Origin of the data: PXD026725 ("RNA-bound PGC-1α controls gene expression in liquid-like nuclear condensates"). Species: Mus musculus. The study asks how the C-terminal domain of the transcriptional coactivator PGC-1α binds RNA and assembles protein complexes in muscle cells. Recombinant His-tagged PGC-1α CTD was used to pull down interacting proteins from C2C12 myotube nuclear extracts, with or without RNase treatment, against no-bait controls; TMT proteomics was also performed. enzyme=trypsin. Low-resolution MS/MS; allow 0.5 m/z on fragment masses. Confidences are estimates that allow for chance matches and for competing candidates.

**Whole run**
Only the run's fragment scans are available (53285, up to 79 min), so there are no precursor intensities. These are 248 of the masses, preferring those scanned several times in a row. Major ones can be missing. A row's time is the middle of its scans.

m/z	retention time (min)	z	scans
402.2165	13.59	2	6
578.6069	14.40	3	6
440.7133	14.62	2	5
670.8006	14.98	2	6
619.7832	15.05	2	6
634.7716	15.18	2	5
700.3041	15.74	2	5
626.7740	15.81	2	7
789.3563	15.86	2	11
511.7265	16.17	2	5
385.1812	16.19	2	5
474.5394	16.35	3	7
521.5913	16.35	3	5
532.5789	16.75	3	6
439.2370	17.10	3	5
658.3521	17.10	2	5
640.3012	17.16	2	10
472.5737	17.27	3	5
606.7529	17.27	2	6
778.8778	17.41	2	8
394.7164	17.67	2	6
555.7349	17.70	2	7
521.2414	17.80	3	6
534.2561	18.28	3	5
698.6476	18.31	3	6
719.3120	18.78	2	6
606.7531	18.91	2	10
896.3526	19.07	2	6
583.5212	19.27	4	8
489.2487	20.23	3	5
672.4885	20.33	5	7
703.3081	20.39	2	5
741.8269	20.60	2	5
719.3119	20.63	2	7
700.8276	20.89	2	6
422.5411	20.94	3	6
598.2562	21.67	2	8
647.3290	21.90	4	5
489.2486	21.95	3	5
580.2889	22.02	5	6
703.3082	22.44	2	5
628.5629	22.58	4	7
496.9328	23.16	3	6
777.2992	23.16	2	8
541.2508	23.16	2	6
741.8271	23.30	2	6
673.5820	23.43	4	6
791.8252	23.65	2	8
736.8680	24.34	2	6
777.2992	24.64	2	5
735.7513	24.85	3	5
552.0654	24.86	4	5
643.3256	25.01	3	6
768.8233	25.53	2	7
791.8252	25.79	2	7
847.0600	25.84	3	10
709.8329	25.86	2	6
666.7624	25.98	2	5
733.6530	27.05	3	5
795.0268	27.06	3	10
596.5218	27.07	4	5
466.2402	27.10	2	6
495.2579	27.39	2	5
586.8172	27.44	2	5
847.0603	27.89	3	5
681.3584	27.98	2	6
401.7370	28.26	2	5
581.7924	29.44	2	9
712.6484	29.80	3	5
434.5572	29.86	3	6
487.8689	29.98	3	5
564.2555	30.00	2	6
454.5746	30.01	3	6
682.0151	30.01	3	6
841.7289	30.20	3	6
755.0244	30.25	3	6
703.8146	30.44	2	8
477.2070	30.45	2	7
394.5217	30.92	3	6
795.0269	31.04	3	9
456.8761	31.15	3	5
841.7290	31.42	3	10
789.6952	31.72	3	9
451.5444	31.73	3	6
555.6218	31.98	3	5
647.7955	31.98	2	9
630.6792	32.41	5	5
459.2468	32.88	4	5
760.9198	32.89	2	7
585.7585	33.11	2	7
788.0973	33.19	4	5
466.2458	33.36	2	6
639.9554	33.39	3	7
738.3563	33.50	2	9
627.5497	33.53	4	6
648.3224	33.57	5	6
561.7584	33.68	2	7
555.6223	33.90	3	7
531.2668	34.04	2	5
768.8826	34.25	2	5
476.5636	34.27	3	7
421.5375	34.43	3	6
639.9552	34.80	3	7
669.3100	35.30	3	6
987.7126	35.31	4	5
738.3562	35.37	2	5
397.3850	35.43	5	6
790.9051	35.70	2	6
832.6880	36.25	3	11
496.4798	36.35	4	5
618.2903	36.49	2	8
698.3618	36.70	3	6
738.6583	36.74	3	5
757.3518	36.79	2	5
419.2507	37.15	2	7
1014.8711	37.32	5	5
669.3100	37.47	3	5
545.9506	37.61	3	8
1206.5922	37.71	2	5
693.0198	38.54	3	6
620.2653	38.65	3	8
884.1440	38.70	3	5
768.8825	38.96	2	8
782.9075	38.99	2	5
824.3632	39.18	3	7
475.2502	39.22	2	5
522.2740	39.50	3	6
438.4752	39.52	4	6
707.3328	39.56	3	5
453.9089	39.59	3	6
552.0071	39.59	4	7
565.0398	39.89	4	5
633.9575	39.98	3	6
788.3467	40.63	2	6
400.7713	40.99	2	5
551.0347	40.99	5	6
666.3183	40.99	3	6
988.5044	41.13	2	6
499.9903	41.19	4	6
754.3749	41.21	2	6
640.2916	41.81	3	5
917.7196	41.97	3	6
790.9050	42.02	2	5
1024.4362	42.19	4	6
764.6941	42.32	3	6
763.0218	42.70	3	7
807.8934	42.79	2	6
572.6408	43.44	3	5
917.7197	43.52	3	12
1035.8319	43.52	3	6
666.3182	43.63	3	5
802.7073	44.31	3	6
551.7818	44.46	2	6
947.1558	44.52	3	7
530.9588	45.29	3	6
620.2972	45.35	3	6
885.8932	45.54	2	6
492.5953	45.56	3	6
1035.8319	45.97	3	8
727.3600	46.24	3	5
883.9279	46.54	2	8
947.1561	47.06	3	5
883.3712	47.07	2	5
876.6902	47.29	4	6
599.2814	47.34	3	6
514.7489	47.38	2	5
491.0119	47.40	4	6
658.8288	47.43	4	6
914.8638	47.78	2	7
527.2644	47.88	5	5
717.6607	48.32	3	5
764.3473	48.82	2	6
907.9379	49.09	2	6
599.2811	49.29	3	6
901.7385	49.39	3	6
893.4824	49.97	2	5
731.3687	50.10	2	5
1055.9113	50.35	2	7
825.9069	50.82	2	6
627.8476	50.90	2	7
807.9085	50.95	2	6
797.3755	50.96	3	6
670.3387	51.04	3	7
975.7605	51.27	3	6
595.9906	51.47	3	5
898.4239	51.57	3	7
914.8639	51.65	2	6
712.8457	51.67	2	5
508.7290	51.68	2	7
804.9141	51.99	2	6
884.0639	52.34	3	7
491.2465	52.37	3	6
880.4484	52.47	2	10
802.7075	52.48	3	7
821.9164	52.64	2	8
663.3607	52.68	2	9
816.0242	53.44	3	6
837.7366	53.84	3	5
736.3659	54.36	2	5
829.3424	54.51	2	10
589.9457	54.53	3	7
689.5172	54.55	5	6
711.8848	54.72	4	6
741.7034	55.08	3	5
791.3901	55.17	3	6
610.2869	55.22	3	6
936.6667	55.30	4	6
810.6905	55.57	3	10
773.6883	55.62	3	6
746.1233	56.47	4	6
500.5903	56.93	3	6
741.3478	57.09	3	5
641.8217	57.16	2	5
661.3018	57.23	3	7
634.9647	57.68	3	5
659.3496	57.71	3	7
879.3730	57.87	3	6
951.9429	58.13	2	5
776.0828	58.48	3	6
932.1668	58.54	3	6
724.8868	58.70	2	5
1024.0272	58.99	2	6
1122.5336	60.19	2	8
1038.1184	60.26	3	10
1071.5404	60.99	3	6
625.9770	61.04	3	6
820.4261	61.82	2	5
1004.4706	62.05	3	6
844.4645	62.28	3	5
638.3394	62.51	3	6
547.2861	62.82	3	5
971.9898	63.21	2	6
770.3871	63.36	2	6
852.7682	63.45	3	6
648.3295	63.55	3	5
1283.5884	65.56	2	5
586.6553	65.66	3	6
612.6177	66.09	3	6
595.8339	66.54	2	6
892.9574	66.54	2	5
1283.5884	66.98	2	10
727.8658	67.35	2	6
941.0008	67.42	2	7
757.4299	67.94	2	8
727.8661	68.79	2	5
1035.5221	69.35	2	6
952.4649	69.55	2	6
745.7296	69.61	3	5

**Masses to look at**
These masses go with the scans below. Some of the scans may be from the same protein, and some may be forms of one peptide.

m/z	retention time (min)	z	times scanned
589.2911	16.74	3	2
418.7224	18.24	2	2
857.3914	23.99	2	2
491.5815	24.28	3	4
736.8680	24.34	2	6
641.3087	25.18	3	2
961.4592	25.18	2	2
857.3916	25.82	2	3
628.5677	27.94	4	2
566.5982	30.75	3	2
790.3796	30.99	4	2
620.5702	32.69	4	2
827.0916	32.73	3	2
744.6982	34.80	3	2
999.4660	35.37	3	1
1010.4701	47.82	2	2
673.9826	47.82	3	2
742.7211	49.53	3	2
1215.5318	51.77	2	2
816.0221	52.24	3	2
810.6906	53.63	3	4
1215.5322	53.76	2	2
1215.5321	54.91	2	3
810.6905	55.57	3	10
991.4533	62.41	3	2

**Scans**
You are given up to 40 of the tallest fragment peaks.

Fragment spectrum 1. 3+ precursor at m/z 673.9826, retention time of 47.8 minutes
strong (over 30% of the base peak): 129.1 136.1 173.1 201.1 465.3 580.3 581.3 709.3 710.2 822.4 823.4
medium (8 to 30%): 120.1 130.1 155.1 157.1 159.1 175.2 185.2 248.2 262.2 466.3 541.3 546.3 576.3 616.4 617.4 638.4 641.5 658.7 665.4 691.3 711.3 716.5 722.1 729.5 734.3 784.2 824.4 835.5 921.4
Proposed peptide: AEGNSKFTYTVLEDGC[+57.0215]TK - 0.99
From: Collagen alpha-1(III) chain (Col3a1, P08121)
Annotated peaks: {"129.1": "y1-H2O", "822.4": "y7", "709.3": "y6", "465.3": "y4", "173.1": "a2", "580.3": "y5", "136.1": "Y immonium", "201.1": "b2", "823.4": "y7 M+1", "710.2": "y6 M+1", "691.3": "y6-H2O", "120.1": "F immonium", "248.2": "y2", "541.3": "b10-H2O++", "835.5": "b8", "921.4": "y8", "734.3": "b7", "466.3": "y4 M+1"}

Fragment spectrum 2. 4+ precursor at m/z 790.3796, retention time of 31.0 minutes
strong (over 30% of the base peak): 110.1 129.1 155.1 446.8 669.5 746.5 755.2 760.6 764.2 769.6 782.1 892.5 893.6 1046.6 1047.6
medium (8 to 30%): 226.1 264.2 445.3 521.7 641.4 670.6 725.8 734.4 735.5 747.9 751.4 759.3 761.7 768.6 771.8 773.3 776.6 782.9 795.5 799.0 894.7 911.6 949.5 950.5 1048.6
Proposed peptide: DGSPGGKGDRGENGSPGAPGAPGHPGPPGPVGPSGK - 0.90
From: Collagen alpha-1(III) chain (Col3a1, P08121)
Annotated peaks: {"110.1": "H immonium", "782.1": "y18++", "1046.6": "y12", "446.8": "y10++", "669.5": "y15++", "892.5": "y10", "1047.6": "y12 M+1", "155.1": "b2-H2O", "129.1": "y1-H2O", "893.6": "y10 M+1", "799.0": "b18++", "445.3": "y5", "949.5": "y11", "795.5": "y9", "911.6": "b21++", "521.7": "y18+++", "950.5": "y11 M+1", "641.4": "y7", "725.8": "y25+++ or b16-H2O++"}

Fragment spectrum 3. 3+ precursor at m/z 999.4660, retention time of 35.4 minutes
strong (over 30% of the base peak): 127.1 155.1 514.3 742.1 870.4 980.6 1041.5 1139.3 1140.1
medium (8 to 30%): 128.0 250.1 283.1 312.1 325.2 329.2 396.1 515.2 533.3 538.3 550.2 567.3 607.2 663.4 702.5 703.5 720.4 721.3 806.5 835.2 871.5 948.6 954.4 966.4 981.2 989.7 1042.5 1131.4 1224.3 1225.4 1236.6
Proposed peptide: GPP[+15.9949]GPQGLPGQPGTAGEP[+15.9949]GRDGNPGSDGQPGR - 0.35; or something else - 0.65
From: Collagen alpha-1(III) chain (Col3a1, P08121), if the peptide is right
Annotated peaks: {"514.3": "y5", "1139.3": "y24++", "127.1": "a2", "1041.5": "y11", "155.1": "b2", "980.6": "y31+++", "742.1": "y15++", "870.4": "y9", "538.3": "y16+++", "702.5": "b8-H2O or y22-H2O+++", "720.4": "b8", "515.2": "y5 M+1", "1224.3": "y26++", "312.1": "y3-NH3", "1042.5": "y11 M+1", "835.2": "y17++", "329.2": "y3", "325.2": "b4", "550.2": "b6", "533.3": "b6-NH3", "871.5": "y9 M+1", "250.1": "b3-H2O", "607.2": "b7", "806.5": "y16++"}

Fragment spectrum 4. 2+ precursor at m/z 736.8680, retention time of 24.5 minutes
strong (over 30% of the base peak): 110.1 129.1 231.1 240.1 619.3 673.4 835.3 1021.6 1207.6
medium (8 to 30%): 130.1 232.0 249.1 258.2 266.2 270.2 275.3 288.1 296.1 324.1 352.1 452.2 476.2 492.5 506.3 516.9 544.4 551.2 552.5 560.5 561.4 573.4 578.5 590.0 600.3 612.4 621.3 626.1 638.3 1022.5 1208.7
Proposed peptide: KHWWTDSGAEKK - 0.90
From: Collagen alpha-1(III) chain (Col3a1, P08121)
Annotated peaks: {"129.1": "y1-H2O", "110.1": "H immonium", "1021.6": "y9", "619.3": "y6", "835.3": "y8", "1207.6": "y10", "1208.7": "y10 M+1", "275.3": "y2", "1022.5": "y9 M+1", "266.2": "b2", "621.3": "b4-NH3", "452.2": "b3", "249.1": "b2-NH3", "638.3": "b4"}

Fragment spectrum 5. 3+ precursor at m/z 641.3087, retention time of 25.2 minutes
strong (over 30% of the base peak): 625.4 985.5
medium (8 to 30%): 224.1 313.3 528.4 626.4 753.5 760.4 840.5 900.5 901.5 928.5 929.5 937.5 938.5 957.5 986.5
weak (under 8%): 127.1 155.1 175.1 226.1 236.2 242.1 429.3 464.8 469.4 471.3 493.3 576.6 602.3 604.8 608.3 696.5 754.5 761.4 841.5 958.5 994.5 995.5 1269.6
Proposed peptide: SGDRGETGPAGPSGAPGPAGAR - 0.99
From: Collagen alpha-1(III) chain (Col3a1, P08121)
Annotated peaks: {"625.4": "y7", "985.5": "b11", "626.4": "y7 M+1", "313.3": "y7++", "928.5": "b10", "760.4": "b8", "753.5": "y9", "900.5": "a10", "937.5": "y11", "840.5": "y10", "986.5": "b11 M+1", "528.4": "y6", "938.5": "y11 M+1", "929.5": "b10 M+1", "957.5": "a11", "242.1": "b3-H2O", "469.4": "y11++", "429.3": "b9++", "696.5": "y8", "994.5": "y12", "754.5": "y9 M+1", "464.8": "b10++", "175.1": "y1", "841.5": "y10 M+1", "471.3": "y5", "602.3": "b6", "236.2": "y5++", "761.4": "b8 M+1", "608.3": "y7-NH3", "604.8": "b14-H2O++", "127.1": "b2-H2O", "995.5": "y12 M+1", "493.3": "b11++"}

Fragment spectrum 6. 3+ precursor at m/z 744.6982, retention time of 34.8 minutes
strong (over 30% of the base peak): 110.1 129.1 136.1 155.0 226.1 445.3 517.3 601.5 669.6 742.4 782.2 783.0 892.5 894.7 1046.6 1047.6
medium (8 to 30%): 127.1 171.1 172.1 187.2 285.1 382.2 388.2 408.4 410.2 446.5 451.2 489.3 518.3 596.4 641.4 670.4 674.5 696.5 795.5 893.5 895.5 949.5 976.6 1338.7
Relative to scan 2, this peptide measures about 926.42 Da lighter. The peaks in common include that scan's y5, y7, y9, y10, y11, y12, y15++ and y18++.
Proposed peptide: GENGSPGAPGAPGHPGPPGPVGPSGK - 0.90
From: Collagen alpha-1(III) chain (Col3a1, P08121)
Annotated peaks: {"782.2": "y18++", "1046.6": "y12", "669.6": "y15++", "1047.6": "y12 M+1", "445.3": "y5", "894.7": "y21++ or b21++", "129.1": "y1-H2O", "892.5": "y10", "110.1": "H immonium", "795.5": "y9", "893.5": "y10 M+1", "187.2": "b2 or y2-NH3", "489.3": "y17+++", "949.5": "y11", "641.4": "y7", "388.2": "y4"}

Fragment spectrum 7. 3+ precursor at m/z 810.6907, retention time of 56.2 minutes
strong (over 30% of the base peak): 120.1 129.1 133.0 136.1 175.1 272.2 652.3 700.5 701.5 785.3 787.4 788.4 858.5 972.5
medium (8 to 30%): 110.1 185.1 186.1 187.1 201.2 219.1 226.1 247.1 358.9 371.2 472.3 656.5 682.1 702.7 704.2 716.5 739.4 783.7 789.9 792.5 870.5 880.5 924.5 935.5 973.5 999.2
Proposed peptide: VFC[+57.0215]NM[+15.9949]ETGETC[+57.0215]INASPMTVPR - 0.90
From: Collagen alpha-1(III) chain (Col3a1, P08121)
Annotated peaks: {"700.5": "y6", "787.4": "y7", "972.5": "y9", "272.2": "y2", "858.5": "y8", "120.1": "F immonium", "701.5": "y6 M+1", "175.1": "y1", "788.4": "y7 M+1", "472.3": "y4", "219.1": "a2", "973.5": "y9 M+1", "247.1": "b2", "371.2": "y3"}

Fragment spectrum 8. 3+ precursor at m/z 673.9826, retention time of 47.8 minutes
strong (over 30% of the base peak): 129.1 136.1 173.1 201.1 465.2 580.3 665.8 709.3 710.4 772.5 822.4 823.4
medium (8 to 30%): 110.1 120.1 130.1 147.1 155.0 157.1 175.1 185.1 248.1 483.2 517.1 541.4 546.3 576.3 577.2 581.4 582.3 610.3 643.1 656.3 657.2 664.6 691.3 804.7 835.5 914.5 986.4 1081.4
The same precursor as scan 1 and at about the same time. Recurring here: scan 1's b2, b8, y2, y4, y5, y6 and y7.
Proposed peptide: AEGNSKFTYTVLEDGC[+57.0215]TK - 0.90
From: Collagen alpha-1(III) chain (Col3a1, P08121)
Annotated peaks: {"129.1": "y1-H2O", "709.3": "y6", "822.4": "y7", "173.1": "a2", "580.3": "y5", "136.1": "Y immonium", "465.2": "y4", "201.1": "b2", "772.5": "y13-H2O++", "823.4": "y7 M+1", "710.4": "y6 M+1", "147.1": "y1", "656.3": "b12++", "120.1": "F immonium", "581.4": "y5 M+1", "691.3": "y6-H2O", "1081.4": "b10-H2O", "248.1": "y2", "541.4": "b10-H2O++", "835.5": "b8"}

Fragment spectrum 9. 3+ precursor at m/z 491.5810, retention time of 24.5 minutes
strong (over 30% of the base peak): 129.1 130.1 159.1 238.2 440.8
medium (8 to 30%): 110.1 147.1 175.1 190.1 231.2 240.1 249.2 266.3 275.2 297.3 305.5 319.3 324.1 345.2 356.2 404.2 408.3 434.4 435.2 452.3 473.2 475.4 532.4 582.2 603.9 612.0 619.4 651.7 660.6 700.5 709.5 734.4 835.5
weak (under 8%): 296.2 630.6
Same neutral mass as scan 4, in a different charge state and at about the same time. The peaks in common include that scan's b2, b3, y2, y6 and y8.
Proposed peptide: KHWWTDSGAEKK - 0.99
From: Collagen alpha-1(III) chain (Col3a1, P08121)
Annotated peaks: {"129.1": "y1-H2O", "159.1": "W immonium", "238.2": "a2", "619.4": "y6", "532.4": "y5", "475.4": "y4", "275.2": "y2", "734.4": "y7", "266.3": "b2", "110.1": "H immonium", "435.2": "b3-NH3", "452.3": "b3", "835.5": "y8", "147.1": "y1", "249.2": "b2-NH3", "404.2": "y3"}

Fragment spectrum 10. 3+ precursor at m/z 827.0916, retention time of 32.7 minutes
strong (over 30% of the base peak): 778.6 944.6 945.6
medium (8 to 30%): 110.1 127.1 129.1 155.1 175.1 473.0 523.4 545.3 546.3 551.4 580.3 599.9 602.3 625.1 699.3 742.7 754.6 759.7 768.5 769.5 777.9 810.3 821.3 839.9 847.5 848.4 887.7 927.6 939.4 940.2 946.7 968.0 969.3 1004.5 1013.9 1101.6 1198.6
Proposed peptide: GPVGPHGPPGKDGTSGHPGPIGPPGPR - 0.90
From: Collagen alpha-1(III) chain (Col3a1, P08121)
Annotated peaks: {"944.6": "y10", "945.6": "y10 M+1", "155.1": "b2", "768.5": "b17++", "602.3": "b7", "580.3": "y6", "847.5": "y9", "110.1": "H immonium", "523.4": "y5", "821.3": "p-H2O+++", "968.0": "y21++", "175.1": "y1", "939.4": "y20++", "473.0": "y10++", "545.3": "b6", "848.4": "y9 M+1", "127.1": "a2"}

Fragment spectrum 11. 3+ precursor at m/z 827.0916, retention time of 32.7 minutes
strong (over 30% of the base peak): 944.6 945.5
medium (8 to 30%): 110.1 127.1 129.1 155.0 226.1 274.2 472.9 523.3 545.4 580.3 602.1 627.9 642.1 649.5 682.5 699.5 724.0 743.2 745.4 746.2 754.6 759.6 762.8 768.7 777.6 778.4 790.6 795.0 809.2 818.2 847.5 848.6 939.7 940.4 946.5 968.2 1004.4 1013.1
Same precursor as scan 10 and at about the same time. The peaks in common include that scan's b17++, y5, y6, y9, y10, y10++, y20++ and y21++.
Proposed peptide: GPVGPHGPPGKDGTSGHPGPIGPPGPR - 0.90
From: Collagen alpha-1(III) chain (Col3a1, P08121)
Annotated peaks: {"944.6": "y10", "945.5": "y10 M+1", "778.4": "b9-H2O", "847.5": "y9", "768.7": "b17++", "790.6": "y8", "759.6": "b17-H2O++", "968.2": "y21++", "110.1": "H immonium", "155.0": "b2", "545.4": "b6", "127.1": "a2", "472.9": "y10++", "699.5": "b8", "627.9": "b14++", "939.7": "y20++", "580.3": "y6", "848.6": "y9 M+1", "724.0": "y23+++", "523.3": "y5", "226.1": "a3"}

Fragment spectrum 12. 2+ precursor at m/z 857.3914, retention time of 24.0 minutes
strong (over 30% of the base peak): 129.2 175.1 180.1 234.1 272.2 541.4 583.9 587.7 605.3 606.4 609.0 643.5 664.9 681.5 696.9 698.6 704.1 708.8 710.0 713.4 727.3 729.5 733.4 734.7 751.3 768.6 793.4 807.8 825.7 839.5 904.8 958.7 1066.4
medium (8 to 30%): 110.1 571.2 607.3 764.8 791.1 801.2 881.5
Proposed peptide: LM[+15.9949]GSNEGEFKAEGNSK - 0.90
From: Collagen alpha-1(III) chain (Col3a1, P08121)
Annotated peaks: {"1066.4": "y10", "129.2": "y1-H2O", "605.3": "y6", "733.4": "y7", "727.3": "y14++", "234.1": "y2", "801.2": "y15++"}

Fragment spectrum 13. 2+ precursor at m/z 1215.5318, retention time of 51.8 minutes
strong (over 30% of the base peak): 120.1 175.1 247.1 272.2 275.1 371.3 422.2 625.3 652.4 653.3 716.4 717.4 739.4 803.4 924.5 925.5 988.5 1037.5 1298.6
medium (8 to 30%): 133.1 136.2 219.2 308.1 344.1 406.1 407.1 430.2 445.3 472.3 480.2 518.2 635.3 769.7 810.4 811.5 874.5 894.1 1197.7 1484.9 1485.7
The same neutral mass as scan 7, in a different charge state, but 4 min earlier. A modification may sit on another residue here, which would move the fragments between the two sites. The peaks in common include that scan's b2, y1, y2, y3 and y4.
Proposed peptide: VFC[+57.0215]NMETGETC[+57.0215]INASPM[+15.9949]TVPR - 0.99
From: Collagen alpha-1(III) chain (Col3a1, P08121)
Annotated peaks: {"272.2": "y2", "652.4": "b5", "716.4": "y6", "988.5": "y9", "803.4": "y7", "653.3": "b5 M+1", "371.3": "y3", "175.1": "y1", "120.1": "F immonium", "247.1": "b2", "717.4": "y6 M+1", "472.3": "y4", "874.5": "y8", "635.3": "b5-NH3", "219.2": "a2"}

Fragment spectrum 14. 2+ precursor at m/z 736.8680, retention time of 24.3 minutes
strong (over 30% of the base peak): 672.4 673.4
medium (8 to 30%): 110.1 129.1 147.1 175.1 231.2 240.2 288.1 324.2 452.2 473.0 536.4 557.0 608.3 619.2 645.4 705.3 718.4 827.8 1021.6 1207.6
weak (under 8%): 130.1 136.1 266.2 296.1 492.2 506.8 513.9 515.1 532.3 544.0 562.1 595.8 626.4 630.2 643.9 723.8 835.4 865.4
The same precursor as scan 4 and at about the same time. Shared peaks include that scan's b2, b3, y6, y8, y9 and y10.
Proposed peptide: KHWWTDSGAEKK - 0.99
From: Collagen alpha-1(III) chain (Col3a1, P08121)
Annotated peaks: {"672.4": "y11++", "129.1": "y1-H2O", "110.1": "H immonium", "1021.6": "y9", "619.2": "y6", "452.2": "b3", "1207.6": "y10", "147.1": "y1", "532.3": "y5", "835.4": "y8", "266.2": "b2"}

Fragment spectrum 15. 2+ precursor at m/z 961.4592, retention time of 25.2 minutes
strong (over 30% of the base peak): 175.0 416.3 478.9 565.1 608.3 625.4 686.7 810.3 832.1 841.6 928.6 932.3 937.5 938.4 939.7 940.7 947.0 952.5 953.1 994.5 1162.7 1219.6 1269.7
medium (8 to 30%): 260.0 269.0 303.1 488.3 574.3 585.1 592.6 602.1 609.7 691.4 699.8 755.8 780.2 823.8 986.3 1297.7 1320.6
Same neutral mass as scan 5, in a different charge state and at about the same time. The peaks in common include that scan's b6, b10, y1, y7, y11 and y12.
Proposed peptide: SGDRGETGPAGPSGAPGPAGAR - 0.99
From: Collagen alpha-1(III) chain (Col3a1, P08121)
Annotated peaks: {"625.4": "y7", "832.1": "y19++", "994.5": "y12", "175.0": "y1", "952.5": "p-H2O++", "416.3": "b4", "1219.6": "y15", "1162.7": "y14", "928.6": "b10", "937.5": "y11", "585.1": "b6-NH3 or b13++", "303.1": "y3", "260.0": "b3", "602.1": "b6", "574.3": "a6", "1320.6": "y16", "1297.7": "b15"}

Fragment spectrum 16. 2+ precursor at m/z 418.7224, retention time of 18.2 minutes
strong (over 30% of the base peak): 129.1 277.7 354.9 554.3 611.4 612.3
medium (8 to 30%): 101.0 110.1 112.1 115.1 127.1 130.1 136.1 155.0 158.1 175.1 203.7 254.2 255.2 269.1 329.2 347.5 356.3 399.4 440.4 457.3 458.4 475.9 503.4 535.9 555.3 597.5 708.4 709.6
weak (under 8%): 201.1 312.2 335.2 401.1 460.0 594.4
Proposed peptide: GAPGPQGPR - 0.99
From: Collagen alpha-1(III) chain (Col3a1, P08121)
Annotated peaks: {"611.4": "y6", "354.9": "y7++", "129.1": "b2", "554.3": "y5", "277.7": "y5++", "612.3": "y6 M+1", "708.4": "y7", "175.1": "y1", "329.2": "y3", "457.3": "y4", "555.3": "y5 M+1", "709.6": "y7 M+1", "101.0": "a2", "254.2": "y2-H2O", "158.1": "y1-NH3", "312.2": "y3-NH3", "594.4": "y6-NH3"}

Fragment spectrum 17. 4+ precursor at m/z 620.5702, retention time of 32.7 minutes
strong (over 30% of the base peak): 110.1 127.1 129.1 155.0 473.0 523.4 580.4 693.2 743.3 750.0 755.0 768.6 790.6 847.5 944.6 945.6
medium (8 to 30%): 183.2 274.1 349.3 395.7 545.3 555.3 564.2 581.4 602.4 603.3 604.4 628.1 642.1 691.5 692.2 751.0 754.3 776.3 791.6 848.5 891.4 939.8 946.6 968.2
The same neutral mass as scan 10, at another charge and at about the same time. The peaks in common include scan 10's b17++, y5, y6, y9, y10, y10++, y20++ and y21++.
Proposed peptide: GPVGPHGPPGKDGTSGHPGPIGPPGPR - 0.99
From: Collagen alpha-1(III) chain (Col3a1, P08121)
Annotated peaks: {"944.6": "y10", "580.4": "y6", "155.0": "b2", "473.0": "y10++", "127.1": "a2", "945.6": "y10 M+1", "847.5": "y9", "790.6": "y8", "768.6": "b17++", "110.1": "H immonium", "523.4": "y5", "750.0": "y16++", "581.4": "y6 M+1", "395.7": "y8++", "602.4": "b7", "545.3": "b6 or b18+++", "848.5": "y9 M+1", "891.4": "y19++", "628.1": "b14++", "939.8": "y20++", "791.6": "y8 M+1", "564.2": "b19+++", "692.2": "y15++", "968.2": "y21++"}

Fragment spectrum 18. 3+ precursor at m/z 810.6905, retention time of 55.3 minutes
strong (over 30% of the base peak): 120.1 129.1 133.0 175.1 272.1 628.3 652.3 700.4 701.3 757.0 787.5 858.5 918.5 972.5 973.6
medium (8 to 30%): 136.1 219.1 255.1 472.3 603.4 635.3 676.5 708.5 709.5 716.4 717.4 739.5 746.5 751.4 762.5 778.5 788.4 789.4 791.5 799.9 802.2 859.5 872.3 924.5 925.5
The same precursor as scan 7. The peaks in common include that scan's y1, y2, y4, y6, y7, y8 and y9.
Proposed peptide: VFC[+57.0215]NM[+15.9949]ETGETC[+57.0215]INASPMTVPR - 0.90
From: Collagen alpha-1(III) chain (Col3a1, P08121)
Annotated peaks: {"700.4": "y6", "972.5": "y9", "272.1": "y2", "787.5": "y7", "973.6": "y9 M+1", "175.1": "y1", "858.5": "y8", "701.3": "y6 M+1", "120.1": "F immonium", "788.4": "y7 M+1", "472.3": "y4", "603.4": "y5", "859.5": "y8 M+1", "219.1": "a2", "255.1": "y2-NH3"}

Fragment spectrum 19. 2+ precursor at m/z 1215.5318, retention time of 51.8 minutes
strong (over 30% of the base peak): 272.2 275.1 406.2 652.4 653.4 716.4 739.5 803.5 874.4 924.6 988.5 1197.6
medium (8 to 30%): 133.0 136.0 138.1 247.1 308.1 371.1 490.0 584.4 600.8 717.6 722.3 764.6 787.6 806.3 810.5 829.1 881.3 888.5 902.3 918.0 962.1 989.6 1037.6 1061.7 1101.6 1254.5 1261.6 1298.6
Same precursor as scan 13 and at about the same time. Shared peaks include that scan's b2, b5, y2, y6, y7, y8 and y9.
Proposed peptide: VFC[+57.0215]NMETGETC[+57.0215]INASPM[+15.9949]TVPR - 0.99
From: Collagen alpha-1(III) chain (Col3a1, P08121)
Annotated peaks: {"652.4": "b5", "716.4": "y6", "272.2": "y2", "988.5": "y9", "874.4": "y8", "803.5": "y7", "653.4": "b5 M+1", "247.1": "b2", "989.6": "y9 M+1", "1261.6": "y11", "1101.6": "y10"}

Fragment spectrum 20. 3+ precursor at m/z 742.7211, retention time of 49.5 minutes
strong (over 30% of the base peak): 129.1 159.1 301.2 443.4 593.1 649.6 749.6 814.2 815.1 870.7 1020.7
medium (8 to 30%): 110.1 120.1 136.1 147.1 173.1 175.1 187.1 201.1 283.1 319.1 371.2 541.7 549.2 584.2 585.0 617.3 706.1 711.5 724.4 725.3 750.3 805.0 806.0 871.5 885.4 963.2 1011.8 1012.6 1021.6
Proposed peptide: SVN[+0.9840]GQIESLISPDGSRKNPAR - 0.85; or SVNGQ[+0.9840]IESLISPDGSRKNPAR - 0.10
The fragments leave the site open.
From: Collagen alpha-1(III) chain (Col3a1, P08121)
Annotated peaks (first sequence): {"814.2": "y15++", "749.6": "y14++", "443.4": "y8++", "159.1": "a2", "870.7": "y16++", "1020.7": "y19++", "649.6": "y12++", "593.1": "y11++", "963.2": "y18++", "805.0": "y15-H2O++", "175.1": "y1", "706.1": "y13++", "549.2": "y10++", "885.4": "y8", "187.1": "b2", "724.4": "y6-NH3", "371.2": "y6++"}

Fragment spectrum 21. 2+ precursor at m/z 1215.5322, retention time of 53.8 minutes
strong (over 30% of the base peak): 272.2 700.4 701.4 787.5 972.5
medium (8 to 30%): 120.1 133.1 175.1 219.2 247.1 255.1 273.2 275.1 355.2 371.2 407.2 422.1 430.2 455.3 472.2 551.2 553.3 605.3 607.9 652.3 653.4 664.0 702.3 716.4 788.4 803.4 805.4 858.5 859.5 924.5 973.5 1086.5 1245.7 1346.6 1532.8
Same neutral mass as scan 18, in a different charge state, but 2 min earlier. The peaks in common include scan 18's y1, y2, y4, y6, y7, y8 and y9.
Proposed peptide: VFC[+57.0215]NM[+15.9949]ETGETC[+57.0215]INASPMTVPR - 0.99
From: Collagen alpha-1(III) chain (Col3a1, P08121)
Annotated peaks: {"272.2": "y2", "700.4": "y6", "972.5": "y9", "787.5": "y7", "701.4": "y6 M+1", "1346.6": "y12", "858.5": "y8", "175.1": "y1", "973.5": "y9 M+1", "788.4": "y7 M+1", "219.2": "a2", "371.2": "y3", "1245.7": "y11", "120.1": "F immonium", "247.1": "b2", "255.1": "y2-NH3", "455.3": "y4-NH3", "472.2": "y4", "407.2": "b3", "1532.8": "y14"}

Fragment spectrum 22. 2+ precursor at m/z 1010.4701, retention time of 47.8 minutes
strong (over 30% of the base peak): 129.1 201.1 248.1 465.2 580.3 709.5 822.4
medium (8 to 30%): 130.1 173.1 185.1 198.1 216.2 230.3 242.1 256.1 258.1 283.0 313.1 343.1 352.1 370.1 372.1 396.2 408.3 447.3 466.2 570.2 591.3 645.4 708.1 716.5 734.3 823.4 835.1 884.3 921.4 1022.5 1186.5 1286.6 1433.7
The same neutral mass as scan 1, at another charge and at about the same time. Shared peaks include that scan's b2, b7, y2, y4, y5, y6, y7 and y8.
Proposed peptide: AEGNSKFTYTVLEDGC[+57.0215]TK - 0.99
From: Collagen alpha-1(III) chain (Col3a1, P08121)
Annotated peaks: {"129.1": "y1-H2O", "580.3": "y5", "465.2": "y4", "709.5": "y6", "822.4": "y7", "201.1": "b2", "248.1": "y2", "173.1": "a2", "921.4": "y8", "734.3": "b7", "1286.6": "y11", "1022.5": "y9", "372.1": "b4", "570.2": "b6-NH3", "408.3": "y3", "716.5": "b7-H2O", "258.1": "b3", "823.4": "y7 M+1", "466.2": "y4 M+1", "1433.7": "y12"}

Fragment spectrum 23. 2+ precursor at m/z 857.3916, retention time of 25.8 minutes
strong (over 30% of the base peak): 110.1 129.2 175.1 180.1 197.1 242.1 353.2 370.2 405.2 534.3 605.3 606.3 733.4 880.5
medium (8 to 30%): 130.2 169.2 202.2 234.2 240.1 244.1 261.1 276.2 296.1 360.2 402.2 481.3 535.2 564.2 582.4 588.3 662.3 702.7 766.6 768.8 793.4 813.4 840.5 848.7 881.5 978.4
The same precursor as scan 12, but 2 min later. The peaks in common include that scan's y2, y6 and y7.
Proposed peptide: LM[+15.9949]GSNEGEFKAEGNSK - 0.90
From: Collagen alpha-1(III) chain (Col3a1, P08121)
Annotated peaks: {"129.2": "y1-H2O", "605.3": "y6", "405.2": "y4 or b4", "880.5": "y8", "733.4": "y7", "534.3": "y5", "234.2": "y2", "244.1": "b2-NH3", "261.1": "b2", "881.5": "y8 M+1", "848.7": "p-H2O++", "588.3": "y6-NH3"}

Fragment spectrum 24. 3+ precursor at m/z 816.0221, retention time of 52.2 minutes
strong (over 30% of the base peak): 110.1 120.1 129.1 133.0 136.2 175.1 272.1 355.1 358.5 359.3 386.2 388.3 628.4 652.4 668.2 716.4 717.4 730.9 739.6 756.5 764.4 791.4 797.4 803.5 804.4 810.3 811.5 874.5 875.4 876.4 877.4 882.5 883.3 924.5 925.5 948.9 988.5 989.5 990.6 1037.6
Compared with scan 7, the neutral mass is about 15.99 Da heavier. The peaks in common include scan 7's y1 and y2. Shifted by that mass: that scan's y6 to 716.4, y7 to 803.5, y8 to 874.5, y9 to 988.5.
Proposed peptide: VFC[+57.0215]NM[+15.9949]ETGETC[+57.0215]INASPM[+15.9949]TVPR - 0.90
From: Collagen alpha-1(III) chain (Col3a1, P08121)
Annotated peaks: {"716.4": "y6", "272.1": "y2", "810.3": "p-H2O+++", "803.5": "y7", "120.1": "F immonium", "175.1": "y1", "874.5": "y8", "988.5": "y9", "797.4": "b6", "668.2": "b5"}

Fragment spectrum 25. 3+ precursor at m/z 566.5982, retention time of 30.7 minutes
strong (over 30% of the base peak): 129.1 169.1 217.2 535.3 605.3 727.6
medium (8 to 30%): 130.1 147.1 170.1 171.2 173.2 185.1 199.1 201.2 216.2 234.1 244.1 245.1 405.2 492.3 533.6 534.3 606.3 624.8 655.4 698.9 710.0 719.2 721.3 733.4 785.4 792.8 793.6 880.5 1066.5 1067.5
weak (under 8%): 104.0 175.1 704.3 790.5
Against scan 12, the neutral mass is about 16.00 Da lighter. Shared peaks include scan 12's y2, y6, y7, y10 and y14++. Moved by the same mass, divided by the ion's charge: scan 12's y15++ to 792.8.
Proposed peptide: LMGSNEGEFKAEGNSK - 0.99
From: Collagen alpha-1(III) chain (Col3a1, P08121)
Annotated peaks: {"217.2": "a2", "727.6": "y14++", "605.3": "y6", "129.1": "y1-H2O", "1066.5": "y10", "698.9": "y13++", "880.5": "y8", "405.2": "y4", "534.3": "y5", "234.1": "y2", "147.1": "y1", "733.4": "y7", "1067.5": "y10 M+1", "606.3": "y6 M+1", "792.8": "y15++", "533.6": "y10++", "655.4": "y12++", "245.1": "b2", "216.2": "y2-H2O", "104.0": "M immonium", "175.1": "y3++"}

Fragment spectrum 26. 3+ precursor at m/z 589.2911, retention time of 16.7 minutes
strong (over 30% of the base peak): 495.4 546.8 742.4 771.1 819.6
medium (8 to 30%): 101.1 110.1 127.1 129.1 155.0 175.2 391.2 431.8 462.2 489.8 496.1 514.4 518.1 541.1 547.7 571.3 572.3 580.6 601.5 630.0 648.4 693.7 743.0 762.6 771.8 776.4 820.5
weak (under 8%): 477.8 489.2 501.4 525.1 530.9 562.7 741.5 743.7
Relative to scan 16, the neutral mass is about 929.42 Da heavier. Recurring here: that scan's b2 and y1. Moved by the same mass, divided by the ion's charge: that scan's y5++ to 742.4 (y14++ here), y7++ to 819.6 (y16++ here).
Proposed peptide: GAPGPQGPRGDKGETGER - 0.99
From: Collagen alpha-1(III) chain (Col3a1, P08121)
Annotated peaks: {"771.1": "y15++", "546.8": "y16+++", "819.6": "y16++", "742.4": "y14++", "495.4": "y14+++", "630.0": "y12++", "129.1": "b2", "514.4": "y15+++", "175.2": "y1", "693.7": "y13++", "776.4": "y7", "462.2": "y4", "601.5": "y11++", "101.1": "a2", "496.1": "b11++", "648.4": "y6"}

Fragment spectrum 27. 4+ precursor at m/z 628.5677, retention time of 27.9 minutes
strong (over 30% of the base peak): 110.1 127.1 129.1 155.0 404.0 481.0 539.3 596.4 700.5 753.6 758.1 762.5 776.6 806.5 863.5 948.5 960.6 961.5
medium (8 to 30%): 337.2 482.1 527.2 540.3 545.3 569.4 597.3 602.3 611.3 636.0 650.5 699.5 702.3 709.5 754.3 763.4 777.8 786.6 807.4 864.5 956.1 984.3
Relative to scan 10, the neutral mass is about 31.99 Da heavier. Shared peaks include scan 10's b2, b6 and b7. Moved by the same mass, divided by the ion's charge: scan 10's y21++ to 984.3.
Proposed peptide: GPVGPHGPP[+15.9949]GKDGTSGHPGPIGPP[+15.9949]GPR - 0.60; or something else - 0.40
From: Collagen alpha-1(III) chain (Col3a1, P08121), if the peptide is right
Annotated peaks: {"960.6": "y10", "481.0": "y10++", "596.4": "y6", "155.0": "b2", "961.5": "y10 M+1", "127.1": "a2", "776.6": "b17++", "404.0": "y8++", "863.5": "y9", "539.3": "y5", "806.5": "y8", "753.6": "y24+++", "110.1": "H immonium", "758.1": "y16++", "700.5": "y15++", "807.4": "y8 M+1", "984.3": "y21++", "545.3": "b6", "786.6": "y25+++", "864.5": "y9 M+1", "702.3": "y22+++", "602.3": "b7", "597.3": "y6 M+1", "569.4": "b19+++", "527.2": "b6-H2O", "636.0": "b14++", "709.5": "y7", "699.5": "b8", "540.3": "y5 M+1"}

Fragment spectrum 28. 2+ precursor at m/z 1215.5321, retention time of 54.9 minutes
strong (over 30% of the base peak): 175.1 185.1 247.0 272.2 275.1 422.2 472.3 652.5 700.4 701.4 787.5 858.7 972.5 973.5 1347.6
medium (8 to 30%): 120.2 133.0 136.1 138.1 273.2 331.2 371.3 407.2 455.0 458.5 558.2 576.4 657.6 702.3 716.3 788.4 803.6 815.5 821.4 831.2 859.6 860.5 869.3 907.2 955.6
The same neutral mass as scan 18, in a different charge state and at about the same time. The peaks in common include scan 18's y1, y2, y4, y6, y7, y8 and y9.
Proposed peptide: VFC[+57.0215]NM[+15.9949]ETGETC[+57.0215]INASPMTVPR - 0.99
From: Collagen alpha-1(III) chain (Col3a1, P08121)
Annotated peaks: {"272.2": "y2", "700.4": "y6", "787.5": "y7", "472.3": "y4", "858.7": "y8", "701.4": "y6 M+1", "175.1": "y1", "972.5": "y9", "247.0": "b2", "407.2": "b3", "371.3": "y3", "120.2": "F immonium", "955.6": "y17++", "788.4": "y7 M+1", "859.6": "y8 M+1"}

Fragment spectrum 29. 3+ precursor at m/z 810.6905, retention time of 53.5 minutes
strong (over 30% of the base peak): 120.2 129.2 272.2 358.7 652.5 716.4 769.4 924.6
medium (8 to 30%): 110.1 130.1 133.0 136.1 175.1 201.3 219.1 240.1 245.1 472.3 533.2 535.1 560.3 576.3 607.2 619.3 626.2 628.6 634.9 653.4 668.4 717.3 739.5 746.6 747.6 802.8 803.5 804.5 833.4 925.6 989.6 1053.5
Same precursor as scan 18, but 2 min earlier. A modification may sit on another residue here, which would move the fragments between the two sites. Shared peaks include scan 18's y1, y2 and y4.
Proposed peptide: VFC[+57.0215]NMETGETC[+57.0215]INASPM[+15.9949]TVPR - 0.90
From: Collagen alpha-1(III) chain (Col3a1, P08121)
Annotated peaks: {"716.4": "y6", "652.5": "b5", "120.2": "F immonium", "272.2": "y2", "358.7": "y6++", "576.3": "b10-H2O++", "175.1": "y1", "803.5": "y7", "717.3": "y6 M+1", "619.3": "y5", "746.6": "y13++", "219.1": "a2", "472.3": "y4"}

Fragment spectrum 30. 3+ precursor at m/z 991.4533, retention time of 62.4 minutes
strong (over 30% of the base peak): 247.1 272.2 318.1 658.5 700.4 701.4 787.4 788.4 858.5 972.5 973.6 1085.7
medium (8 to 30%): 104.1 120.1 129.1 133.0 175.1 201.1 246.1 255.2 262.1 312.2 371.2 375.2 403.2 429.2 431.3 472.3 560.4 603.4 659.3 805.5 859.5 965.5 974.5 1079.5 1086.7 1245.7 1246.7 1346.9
Compared with scan 7, the neutral mass is about 542.29 Da heavier. The peaks in common include scan 7's y1, y2, y3, y4, y6, y7, y8 and y9.
Proposed peptide: MDAIKVFC[+57.0215]NMETGETC[+57.0215]INASPMTVPR - 0.99
From: Collagen alpha-1(III) chain (Col3a1, P08121)
Annotated peaks: {"972.5": "y9", "700.4": "y6", "787.4": "y7", "272.2": "y2", "973.6": "y9 M+1", "318.1": "b3", "858.5": "y8", "247.1": "b2", "701.4": "y6 M+1", "658.5": "b6", "1085.7": "y10", "788.4": "y7 M+1", "859.5": "y8 M+1", "403.2": "b7++ or a4", "805.5": "b7", "255.2": "y2-NH3", "371.2": "y3", "1245.7": "y11", "431.3": "b4", "1086.7": "y10 M+1", "472.3": "y4", "603.4": "y5", "1246.7": "y11 M+1", "104.1": "M immonium", "1079.5": "b9", "965.5": "b8", "175.1": "y1", "659.3": "b6 M+1", "120.1": "F immonium"}

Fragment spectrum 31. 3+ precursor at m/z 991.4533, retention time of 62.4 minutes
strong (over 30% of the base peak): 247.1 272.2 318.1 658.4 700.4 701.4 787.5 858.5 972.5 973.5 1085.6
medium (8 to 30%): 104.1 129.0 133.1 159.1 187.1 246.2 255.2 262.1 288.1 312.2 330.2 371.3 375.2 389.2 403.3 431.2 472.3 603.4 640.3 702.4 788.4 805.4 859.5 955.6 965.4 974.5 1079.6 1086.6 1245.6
The same precursor as scan 30 and at about the same time. The peaks in common include scan 30's y4, y5, y6, y7, y8, y9, y10 and y11.
Proposed peptide: MDAIKVFC[+57.0215]NMETGETC[+57.0215]INASPMTVPR - 0.99
From: Collagen alpha-1(III) chain (Col3a1, P08121)
Annotated peaks: {"972.5": "y9", "700.4": "y6", "787.5": "y7", "272.2": "y2", "973.5": "y9 M+1", "318.1": "b3", "858.5": "y8", "1085.6": "y10", "701.4": "y6 M+1", "247.1": "b2", "658.4": "b6", "859.5": "y8 M+1", "371.3": "y3", "1086.6": "y10 M+1", "255.2": "y2-NH3", "1245.6": "y11", "805.4": "b7", "403.3": "b7++ or a4", "472.3": "y4", "431.2": "b4", "1079.6": "b9", "640.3": "b6-H2O", "330.2": "b6++", "104.1": "M immonium", "965.4": "b8", "603.4": "y5"}

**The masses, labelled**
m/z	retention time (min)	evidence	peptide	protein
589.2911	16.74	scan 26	GAPGPQGPRGDKGETGER	Col3a1
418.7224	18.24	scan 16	GAPGPQGPR	Col3a1
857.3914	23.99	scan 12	LM[+15.9949]GSNEGEFKAEGNSK	Col3a1
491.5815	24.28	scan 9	KHWWTDSGAEKK	Col3a1
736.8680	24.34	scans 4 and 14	KHWWTDSGAEKK	Col3a1
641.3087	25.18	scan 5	SGDRGETGPAGPSGAPGPAGAR	Col3a1
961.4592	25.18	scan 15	SGDRGETGPAGPSGAPGPAGAR	Col3a1
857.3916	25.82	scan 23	LM[+15.9949]GSNEGEFKAEGNSK	Col3a1
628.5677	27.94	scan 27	GPVGPHGPP[+15.9949]GKDGTSGHPGPIGPP[+15.9949]GPR (uncertain)	Col3a1, if the peptide is right
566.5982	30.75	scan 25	LMGSNEGEFKAEGNSK	Col3a1
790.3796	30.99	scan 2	DGSPGGKGDRGENGSPGAPGAPGHPGPPGPVGPSGK	Col3a1
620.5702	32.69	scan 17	GPVGPHGPPGKDGTSGHPGPIGPPGPR	Col3a1
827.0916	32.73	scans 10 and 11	GPVGPHGPPGKDGTSGHPGPIGPPGPR	Col3a1
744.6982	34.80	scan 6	GENGSPGAPGAPGHPGPPGPVGPSGK	Col3a1
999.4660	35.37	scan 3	GPP[+15.9949]GPQGLPGQPGTAGEP[+15.9949]GRDGNPGSDGQPGR (only a guess)	Col3a1, if the peptide is right
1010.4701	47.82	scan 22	AEGNSKFTYTVLEDGC[+57.0215]TK	Col3a1
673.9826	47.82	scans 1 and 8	AEGNSKFTYTVLEDGC[+57.0215]TK	Col3a1
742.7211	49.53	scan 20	SVN[+0.9840]GQIESLISPDGSRKNPAR (site uncertain)	Col3a1
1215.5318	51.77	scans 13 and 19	VFC[+57.0215]NMETGETC[+57.0215]INASPM[+15.9949]TVPR	Col3a1
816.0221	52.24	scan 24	VFC[+57.0215]NM[+15.9949]ETGETC[+57.0215]INASPM[+15.9949]TVPR	Col3a1
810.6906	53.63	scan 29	VFC[+57.0215]NMETGETC[+57.0215]INASPM[+15.9949]TVPR	Col3a1
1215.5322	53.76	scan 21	VFC[+57.0215]NM[+15.9949]ETGETC[+57.0215]INASPMTVPR	Col3a1
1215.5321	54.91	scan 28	VFC[+57.0215]NM[+15.9949]ETGETC[+57.0215]INASPMTVPR	Col3a1
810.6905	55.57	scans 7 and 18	VFC[+57.0215]NM[+15.9949]ETGETC[+57.0215]INASPMTVPR	Col3a1
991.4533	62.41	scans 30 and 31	MDAIKVFC[+57.0215]NMETGETC[+57.0215]INASPMTVPR	Col3a1

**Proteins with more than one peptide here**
- Scans 1, 2, 4, 5, 6, 7, 8, 9, 10, 11, 12, 13, 14, 15, 16, 17, 18, 19, 20, 21, 22, 23, 24, 25, 26, 28, 29, 30 and 31: 12 peptides of Collagen alpha-1(III) chain (Col3a1, P08121). These scans cover residues 1024-1099, 1139-1165, 1238-1258, 1285-1322 and 1390-1417 of its 1464 residues. Scans 3 and 27 may belong here too.